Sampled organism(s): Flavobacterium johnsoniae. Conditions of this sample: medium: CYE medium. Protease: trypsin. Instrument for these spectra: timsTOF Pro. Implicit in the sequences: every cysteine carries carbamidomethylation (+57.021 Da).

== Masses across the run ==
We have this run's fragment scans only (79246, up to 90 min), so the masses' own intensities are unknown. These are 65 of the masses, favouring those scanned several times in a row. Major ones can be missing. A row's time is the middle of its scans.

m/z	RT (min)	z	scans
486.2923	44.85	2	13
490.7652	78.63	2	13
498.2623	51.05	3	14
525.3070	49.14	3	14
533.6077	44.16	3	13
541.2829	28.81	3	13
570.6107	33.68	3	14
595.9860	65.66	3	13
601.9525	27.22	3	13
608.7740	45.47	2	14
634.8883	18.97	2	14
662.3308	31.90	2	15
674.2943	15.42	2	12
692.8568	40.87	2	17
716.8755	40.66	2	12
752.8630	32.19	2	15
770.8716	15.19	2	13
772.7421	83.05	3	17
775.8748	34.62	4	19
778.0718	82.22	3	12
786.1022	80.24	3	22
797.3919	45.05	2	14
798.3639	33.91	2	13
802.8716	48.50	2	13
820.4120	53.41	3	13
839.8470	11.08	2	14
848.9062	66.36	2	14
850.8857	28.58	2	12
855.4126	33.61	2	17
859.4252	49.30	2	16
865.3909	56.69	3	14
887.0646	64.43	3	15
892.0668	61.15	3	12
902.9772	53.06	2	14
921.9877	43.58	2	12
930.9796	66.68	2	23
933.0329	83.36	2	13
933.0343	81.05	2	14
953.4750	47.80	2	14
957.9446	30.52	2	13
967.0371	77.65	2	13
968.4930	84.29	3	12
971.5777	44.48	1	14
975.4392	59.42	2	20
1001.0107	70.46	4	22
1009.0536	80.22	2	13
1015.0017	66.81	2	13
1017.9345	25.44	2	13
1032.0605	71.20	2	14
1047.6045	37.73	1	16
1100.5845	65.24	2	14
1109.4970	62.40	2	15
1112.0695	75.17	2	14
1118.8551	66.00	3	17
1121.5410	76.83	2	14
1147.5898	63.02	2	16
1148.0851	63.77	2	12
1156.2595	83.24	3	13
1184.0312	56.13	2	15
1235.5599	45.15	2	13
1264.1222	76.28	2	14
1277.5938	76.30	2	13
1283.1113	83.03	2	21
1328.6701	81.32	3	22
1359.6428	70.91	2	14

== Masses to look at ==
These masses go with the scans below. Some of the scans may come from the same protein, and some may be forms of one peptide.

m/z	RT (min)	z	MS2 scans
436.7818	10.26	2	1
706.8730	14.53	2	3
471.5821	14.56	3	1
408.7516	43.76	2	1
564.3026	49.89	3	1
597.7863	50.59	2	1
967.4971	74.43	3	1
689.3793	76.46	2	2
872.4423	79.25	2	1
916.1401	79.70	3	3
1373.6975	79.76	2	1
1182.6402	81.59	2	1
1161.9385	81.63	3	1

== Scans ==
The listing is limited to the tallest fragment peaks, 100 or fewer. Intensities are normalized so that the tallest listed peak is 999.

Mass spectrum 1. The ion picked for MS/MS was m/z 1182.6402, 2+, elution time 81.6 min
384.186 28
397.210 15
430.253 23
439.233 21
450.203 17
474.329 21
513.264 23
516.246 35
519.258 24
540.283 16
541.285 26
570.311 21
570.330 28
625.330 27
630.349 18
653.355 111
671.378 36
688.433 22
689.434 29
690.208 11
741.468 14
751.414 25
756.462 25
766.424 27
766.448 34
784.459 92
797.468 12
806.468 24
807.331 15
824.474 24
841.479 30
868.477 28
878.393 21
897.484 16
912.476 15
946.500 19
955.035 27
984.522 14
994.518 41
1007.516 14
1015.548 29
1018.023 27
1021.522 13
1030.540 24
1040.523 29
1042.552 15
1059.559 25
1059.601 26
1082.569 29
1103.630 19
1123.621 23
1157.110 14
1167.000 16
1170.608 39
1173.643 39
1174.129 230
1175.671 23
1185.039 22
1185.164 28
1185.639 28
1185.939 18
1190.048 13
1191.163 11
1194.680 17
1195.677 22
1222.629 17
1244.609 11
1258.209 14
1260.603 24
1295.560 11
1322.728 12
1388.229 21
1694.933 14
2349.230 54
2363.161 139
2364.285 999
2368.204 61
Assignment: TGINALTIGSNQPYFVDVLLTK 90%
From: Conserved hypothetical membrane protein (Fjoh_2450, A5FH48)
Annotated peaks: b(5)-H2O (439.233), y(4) (474.329), b(6) (570.330), b(7)-H2O (653.355), b(7) (671.378), y(6) (688.433), a(8) (756.462), b(8)-H2O (766.448), b(8) (784.459), b(9) (841.479), b(11) (1042.552), y(20)++ (1103.630), y(21)-NH3++ (1123.621), b(12) (1170.608), precursor-H2O++ (1173.643), precursor-NH3++ (1174.129), y(10) (1194.680), y(10) M+1 (1195.677), y(11) (1322.728), precursor (2364.285)

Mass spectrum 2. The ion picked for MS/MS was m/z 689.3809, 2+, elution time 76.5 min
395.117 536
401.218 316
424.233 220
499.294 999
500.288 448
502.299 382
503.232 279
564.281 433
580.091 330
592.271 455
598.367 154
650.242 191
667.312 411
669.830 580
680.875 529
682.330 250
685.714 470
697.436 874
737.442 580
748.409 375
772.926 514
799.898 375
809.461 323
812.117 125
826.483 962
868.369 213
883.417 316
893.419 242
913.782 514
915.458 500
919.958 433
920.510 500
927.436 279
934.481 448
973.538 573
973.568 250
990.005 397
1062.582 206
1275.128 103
Assignment: IGFSFEVVPNIR 90%
From: Outer membrane protein beta-barrel domain-containing protein (Fjoh_3381, A5FEI0)
Annotated peaks: y(4) (499.294), y(5) (598.367), precursor-NH3++ (680.875), y(6) (697.436), y(7)-NH3 (809.461), y(7) (826.483), y(8) (973.538)

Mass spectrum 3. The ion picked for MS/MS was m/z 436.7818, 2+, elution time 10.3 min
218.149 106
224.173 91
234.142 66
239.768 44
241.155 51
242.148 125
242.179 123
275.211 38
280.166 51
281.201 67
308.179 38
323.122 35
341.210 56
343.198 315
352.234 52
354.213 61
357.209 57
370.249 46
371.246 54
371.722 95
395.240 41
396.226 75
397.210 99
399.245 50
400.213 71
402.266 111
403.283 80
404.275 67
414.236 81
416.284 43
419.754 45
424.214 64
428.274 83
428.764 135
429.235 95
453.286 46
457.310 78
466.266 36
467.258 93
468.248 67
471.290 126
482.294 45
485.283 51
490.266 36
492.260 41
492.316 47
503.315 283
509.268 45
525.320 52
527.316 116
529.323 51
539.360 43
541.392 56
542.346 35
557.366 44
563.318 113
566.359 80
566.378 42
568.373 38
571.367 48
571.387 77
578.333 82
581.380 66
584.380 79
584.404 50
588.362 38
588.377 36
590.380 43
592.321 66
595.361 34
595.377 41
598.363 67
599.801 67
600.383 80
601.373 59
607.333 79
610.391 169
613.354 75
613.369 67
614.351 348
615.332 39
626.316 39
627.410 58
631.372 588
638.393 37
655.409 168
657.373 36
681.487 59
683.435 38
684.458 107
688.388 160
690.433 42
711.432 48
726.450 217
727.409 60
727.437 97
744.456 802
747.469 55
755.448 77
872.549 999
Assignment: KLQTLAAK 99%
From: Aconitase (SAMN05444388_11335, A0A1M5U7Q9)
Annotated peaks: y(2) (218.149), b(2)-H2O (224.173), internal-LQT (343.198), b(3)-H2O (352.234), internal-TLAA (357.209), b(3) (370.249), y(4) (402.266), b(4)-H2O (453.286), b(4) (471.290), y(5) (503.315), b(5)-H2O (566.359), b(5) (584.380), y(6)-H2O (613.369), y(6)-NH3 (614.351), a(6) (627.410), y(6) (631.372), b(6)-NH3 (638.393), b(6) (655.409), b(7) (726.450), y(7)-NH3 (727.437), y(7) (744.456), precursor (872.549)

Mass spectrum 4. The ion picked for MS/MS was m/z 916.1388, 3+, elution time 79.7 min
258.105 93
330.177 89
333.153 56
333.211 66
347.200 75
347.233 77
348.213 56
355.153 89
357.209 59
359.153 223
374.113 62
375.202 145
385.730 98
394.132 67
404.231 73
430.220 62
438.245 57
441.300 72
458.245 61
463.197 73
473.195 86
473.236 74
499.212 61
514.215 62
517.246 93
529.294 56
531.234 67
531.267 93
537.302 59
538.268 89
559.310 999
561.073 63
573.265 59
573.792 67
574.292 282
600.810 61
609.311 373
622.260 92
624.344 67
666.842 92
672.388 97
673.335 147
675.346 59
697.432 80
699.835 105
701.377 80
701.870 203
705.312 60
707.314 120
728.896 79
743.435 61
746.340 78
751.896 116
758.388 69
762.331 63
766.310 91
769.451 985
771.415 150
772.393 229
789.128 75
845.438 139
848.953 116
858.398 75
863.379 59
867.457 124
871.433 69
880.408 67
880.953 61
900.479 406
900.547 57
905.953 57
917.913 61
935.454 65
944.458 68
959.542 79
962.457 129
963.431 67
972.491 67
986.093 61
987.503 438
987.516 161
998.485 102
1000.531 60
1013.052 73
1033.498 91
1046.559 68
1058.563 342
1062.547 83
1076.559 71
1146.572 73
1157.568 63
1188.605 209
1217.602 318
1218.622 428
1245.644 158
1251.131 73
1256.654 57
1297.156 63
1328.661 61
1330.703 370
Assignment: GVAFGADSGTVALALATGEASMPIPESVK 99%
From: Aconitase (SAMN05444388_11335, A0A1M5U7Q9)
Annotated peaks: internal-GEA (258.105), y(3) (333.211), internal-ATGE (359.153), b(4) (375.202), y(5) (559.310), y(6) (672.388), y(13)++ (673.335), b(8) (705.312), b(9) (762.331), y(7) (769.451), y(17)-NH3++ (848.953), b(10) (863.379), y(8) (900.479), b(11)-H2O (944.458), b(11) (962.457), y(9) (987.516), y(21)-NH3++ (1013.052), b(12) (1033.498), y(10) (1058.563), b(13) (1146.572), b(14) (1217.602), y(26)-H2O++ (1251.131), y(13)-NH3 (1328.661), b(15) (1330.703)

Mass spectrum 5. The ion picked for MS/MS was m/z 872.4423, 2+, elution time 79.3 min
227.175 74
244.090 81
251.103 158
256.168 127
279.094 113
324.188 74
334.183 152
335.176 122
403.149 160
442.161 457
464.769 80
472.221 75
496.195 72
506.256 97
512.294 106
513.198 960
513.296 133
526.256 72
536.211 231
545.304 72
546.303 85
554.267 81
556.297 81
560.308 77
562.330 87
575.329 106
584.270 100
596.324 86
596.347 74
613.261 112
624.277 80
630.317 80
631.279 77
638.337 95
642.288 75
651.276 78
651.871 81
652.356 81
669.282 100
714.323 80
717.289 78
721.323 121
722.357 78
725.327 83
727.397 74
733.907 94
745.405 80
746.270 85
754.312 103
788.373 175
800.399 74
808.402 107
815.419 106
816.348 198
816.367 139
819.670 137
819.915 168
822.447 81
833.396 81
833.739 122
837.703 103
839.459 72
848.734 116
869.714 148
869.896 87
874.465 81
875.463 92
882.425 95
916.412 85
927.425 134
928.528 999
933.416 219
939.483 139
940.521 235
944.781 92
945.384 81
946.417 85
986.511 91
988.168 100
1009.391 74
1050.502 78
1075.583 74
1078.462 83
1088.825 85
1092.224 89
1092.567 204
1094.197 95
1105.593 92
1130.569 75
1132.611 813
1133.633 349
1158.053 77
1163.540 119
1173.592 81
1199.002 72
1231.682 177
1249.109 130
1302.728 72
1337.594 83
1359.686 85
Assignment: DYYAVGFPTGINIWK 99%
From: Outer membrane protein beta-barrel domain-containing protein (Fjoh_3381, A5FEI0)
Annotated peaks: a(2) (251.103), b(2) (279.094), b(3) (442.161), y(8)++ (464.769), b(4) (513.198), y(4) (560.308), b(6)-H2O (651.276), y(12)++ (651.871), b(6) (669.282), b(7) (816.348), y(8) (928.528), y(9) (1075.583), y(10) (1132.611), y(11) (1231.682), y(12) (1302.728)

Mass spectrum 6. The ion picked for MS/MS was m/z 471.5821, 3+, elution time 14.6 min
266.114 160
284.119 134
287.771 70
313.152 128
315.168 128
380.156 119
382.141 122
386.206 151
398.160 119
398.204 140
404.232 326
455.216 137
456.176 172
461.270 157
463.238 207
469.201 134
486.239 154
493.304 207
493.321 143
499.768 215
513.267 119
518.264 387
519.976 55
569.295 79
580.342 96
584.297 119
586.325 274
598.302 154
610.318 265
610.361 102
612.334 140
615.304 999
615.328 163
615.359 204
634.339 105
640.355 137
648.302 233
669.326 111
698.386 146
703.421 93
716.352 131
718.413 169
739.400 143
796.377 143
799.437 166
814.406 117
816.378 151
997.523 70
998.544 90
Assignment: SAEKPALTPDANAK 99%
From: Aconitase (SAMN05444388_11335, A0A1M5U7Q9)
Annotated peaks: y(3)-NH3 (315.168), y(4)-NH3 (386.206), b(4)-H2O (398.204), internal-PDANA (469.201), b(5) (513.267), y(5) (518.264), b(6) (584.297), b(12)++ (598.302), y(6) (615.304), y(7) (716.352), y(10) (997.523)

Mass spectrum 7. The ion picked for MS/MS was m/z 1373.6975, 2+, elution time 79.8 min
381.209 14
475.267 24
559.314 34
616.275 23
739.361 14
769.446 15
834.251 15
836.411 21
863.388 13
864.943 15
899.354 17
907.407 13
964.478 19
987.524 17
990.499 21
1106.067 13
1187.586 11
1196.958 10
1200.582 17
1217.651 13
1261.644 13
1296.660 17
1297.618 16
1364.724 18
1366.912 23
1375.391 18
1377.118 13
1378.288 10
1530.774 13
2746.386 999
The same neutral mass as scan 4, in a different charge state and at about the same time. The peaks in common include scan 4's b(10), y(5), y(7) and y(9).
Assignment: GVAFGADSGTVALALATGEASMPIPESVK 60%
From: Aconitase (SAMN05444388_11335, A0A1M5U7Q9), if the peptide is right
Annotated peaks: y(5) (559.314), y(7) (769.446), b(10) (863.388), y(9) (987.524), y(11) (1187.586), precursor-H2O++ (1364.724), precursor (2746.386)

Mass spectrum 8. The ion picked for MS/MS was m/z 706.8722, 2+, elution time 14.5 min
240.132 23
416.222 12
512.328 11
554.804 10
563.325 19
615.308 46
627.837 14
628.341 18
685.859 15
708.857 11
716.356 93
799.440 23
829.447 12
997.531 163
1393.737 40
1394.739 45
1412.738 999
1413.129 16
Same neutral mass as scan 6, in a different charge state and at about the same time. Shared peaks include that scan's y(6), y(7) and y(10).
Assignment: SAEKPALTPDANAK 90%
From: Aconitase (SAMN05444388_11335, A0A1M5U7Q9)
Annotated peaks: b(4) (416.222), y(11)-NH3++ (554.804), y(11)++ (563.325), y(6) (615.308), y(12)++ (627.837), y(12)++ M+1 (628.341), y(7) (716.356), y(8) (829.447), y(10) (997.531), precursor (1412.738)

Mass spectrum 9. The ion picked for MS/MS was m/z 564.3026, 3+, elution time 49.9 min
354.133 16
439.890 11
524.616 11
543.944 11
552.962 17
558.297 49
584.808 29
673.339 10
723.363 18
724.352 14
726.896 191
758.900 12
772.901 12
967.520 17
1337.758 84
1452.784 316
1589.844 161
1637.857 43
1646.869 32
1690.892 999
Assignment: THDTIRPLSFYGGVK 99%
From: Aconitase (SAMN05444388_11335, A0A1M5U7Q9)
Annotated peaks: precursor-H2O+++ (558.297), b(10)++ (584.808), b(13)++ (723.363), y(13)++ (726.896), b(14)++ (772.901), y(9) (967.520), y(12) (1337.758), y(13) (1452.784), y(14) (1589.844), precursor (1690.892)

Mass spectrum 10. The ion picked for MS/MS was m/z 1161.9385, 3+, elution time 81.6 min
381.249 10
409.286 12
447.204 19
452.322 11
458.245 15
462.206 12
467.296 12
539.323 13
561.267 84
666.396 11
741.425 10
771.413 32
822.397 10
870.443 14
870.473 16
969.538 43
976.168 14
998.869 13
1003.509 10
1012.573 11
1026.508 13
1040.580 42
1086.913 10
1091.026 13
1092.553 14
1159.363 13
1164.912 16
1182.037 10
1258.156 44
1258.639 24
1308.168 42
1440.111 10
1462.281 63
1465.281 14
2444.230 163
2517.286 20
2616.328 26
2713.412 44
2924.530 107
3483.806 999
Assignment: VEFNAPLVVAPPTYNIVDELKAEGDWEVLQK 60%
From: Aconitase (SAMN05444388_11335, A0A1M5U7Q9), if the peptide is right
Annotated peaks: internal-APLV (381.249), b(5) (561.267), b(7) (771.413), b(8) (870.473), b(9) (969.538), b(10) (1040.580), y(22)++ (1258.156), y(26)++ (1462.281), y(21) (2444.230), y(24) (2713.412), precursor (3483.806)

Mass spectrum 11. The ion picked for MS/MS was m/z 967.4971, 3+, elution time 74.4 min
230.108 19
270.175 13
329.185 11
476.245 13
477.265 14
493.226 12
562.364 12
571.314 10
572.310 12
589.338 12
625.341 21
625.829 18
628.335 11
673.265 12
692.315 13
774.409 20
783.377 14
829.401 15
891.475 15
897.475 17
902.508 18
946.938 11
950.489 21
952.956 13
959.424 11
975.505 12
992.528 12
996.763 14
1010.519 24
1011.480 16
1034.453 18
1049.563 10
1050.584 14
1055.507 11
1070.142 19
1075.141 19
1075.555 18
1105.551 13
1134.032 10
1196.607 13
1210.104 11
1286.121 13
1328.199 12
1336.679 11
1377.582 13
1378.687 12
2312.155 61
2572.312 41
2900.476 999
Assignment: TQVFLYEADTDRLVEAFKNNNTIAK 90%
From: Aconitase (SAMN05444388_11335, A0A1M5U7Q9)
Annotated peaks: b(3) (329.185), b(4) (476.245), b(5)-H2O (571.314), b(5)-NH3 (572.310), b(5) (589.338), y(11)++ (625.341), y(7) (774.409), y(8) (902.508), y(18)++ (1010.519), y(9) (1049.563), y(20) (2312.155), y(22) (2572.312), precursor (2900.476)

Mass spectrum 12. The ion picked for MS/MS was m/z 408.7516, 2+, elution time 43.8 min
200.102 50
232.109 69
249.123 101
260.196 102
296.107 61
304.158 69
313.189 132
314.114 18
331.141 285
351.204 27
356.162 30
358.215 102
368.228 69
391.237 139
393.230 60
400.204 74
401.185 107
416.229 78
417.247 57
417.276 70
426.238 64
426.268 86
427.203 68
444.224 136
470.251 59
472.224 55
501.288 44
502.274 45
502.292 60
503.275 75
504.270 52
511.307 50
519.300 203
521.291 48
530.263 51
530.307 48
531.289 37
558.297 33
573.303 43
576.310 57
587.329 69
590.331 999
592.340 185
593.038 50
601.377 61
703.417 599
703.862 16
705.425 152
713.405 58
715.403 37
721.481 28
Assignment: ILAQMLK 99%
From: Aconitase (SAMN05444388_11335, A0A1M5U7Q9)
Annotated peaks: internal-AQ (200.102), y(2) (260.196), internal-LAQ (313.189), internal-AQM (331.141), y(3) (391.237), b(4) (426.268), internal-LAQM (444.224), y(4)-H2O (501.288), y(4)-NH3 (502.274), y(4) (519.300), y(5)-NH3 (573.303), y(5) (590.331), y(6) (703.417)

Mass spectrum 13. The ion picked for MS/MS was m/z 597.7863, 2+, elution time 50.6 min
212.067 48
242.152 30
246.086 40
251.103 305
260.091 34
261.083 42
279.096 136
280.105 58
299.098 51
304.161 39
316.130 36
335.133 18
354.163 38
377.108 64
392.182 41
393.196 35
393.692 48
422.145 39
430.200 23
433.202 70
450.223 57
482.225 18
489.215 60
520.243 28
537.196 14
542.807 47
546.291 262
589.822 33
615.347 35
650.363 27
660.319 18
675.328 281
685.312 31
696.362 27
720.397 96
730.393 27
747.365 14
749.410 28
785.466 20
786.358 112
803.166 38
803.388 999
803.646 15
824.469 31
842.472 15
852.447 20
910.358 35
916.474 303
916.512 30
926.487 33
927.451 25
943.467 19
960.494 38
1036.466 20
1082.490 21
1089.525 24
Assignment: DYIQEIEER 99%
From: Aconitase (SAMN05444388_11335, A0A1M5U7Q9)
Annotated peaks: internal-IQ (242.152), a(2) (251.103), b(2)-H2O (261.083), b(2) (279.096), y(2) (304.161), b(3) (392.182), y(6)-H2O++ (393.196), y(3) (433.202), y(7)-NH3++ (450.223), b(4) (520.243), y(4) (546.291), y(5) (675.328), y(6)-NH3 (786.358), y(6) (803.388), y(7) (916.474)

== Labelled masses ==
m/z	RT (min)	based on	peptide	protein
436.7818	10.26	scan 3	KLQTLAAK	Aconitase (A0A1M5U7Q9)
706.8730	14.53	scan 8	SAEKPALTPDANAK	Aconitase (A0A1M5U7Q9)
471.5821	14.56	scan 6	SAEKPALTPDANAK	Aconitase (A0A1M5U7Q9)
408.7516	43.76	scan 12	ILAQMLK	Aconitase (A0A1M5U7Q9)
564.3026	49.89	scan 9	THDTIRPLSFYGGVK	Aconitase (A0A1M5U7Q9)
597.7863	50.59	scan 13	DYIQEIEER	Aconitase (A0A1M5U7Q9)
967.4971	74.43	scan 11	TQVFLYEADTDRLVEAFKNNNTIAK	Aconitase (A0A1M5U7Q9)
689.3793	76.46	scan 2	IGFSFEVVPNIR	Outer membrane protein beta-barrel domain-containing protein (A5FEI0)
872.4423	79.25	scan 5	DYYAVGFPTGINIWK	Outer membrane protein beta-barrel domain-containing protein (A5FEI0)
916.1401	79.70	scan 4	GVAFGADSGTVALALATGEASMPIPESVK	Aconitase (A0A1M5U7Q9)
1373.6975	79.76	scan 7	GVAFGADSGTVALALATGEASMPIPESVK (uncertain)	Aconitase (A0A1M5U7Q9), if the peptide is right
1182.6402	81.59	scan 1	TGINALTIGSNQPYFVDVLLTK	Conserved hypothetical membrane protein (A5FH48)
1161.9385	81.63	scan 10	VEFNAPLVVAPPTYNIVDELKAEGDWEVLQK (uncertain)	Aconitase (A0A1M5U7Q9), if the peptide is right

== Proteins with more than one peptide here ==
- Scans 2 and 5: 2 peptides of Outer membrane protein beta-barrel domain-containing protein (Fjoh_3381, A5FEI0). These scans cover residues 52-66 and 70-81 of its 166 residues.
- Scans 3, 4, 6, 8, 9, 11, 12 and 13: 7 peptides of Aconitase (SAMN05444388_11335, A0A1M5U7Q9). These scans cover residues 6-14, 126-150, 375-382, 542-570, 687-700, 732-746 and 765-771 of its 923 residues. Scans 7 and 10 may belong here too.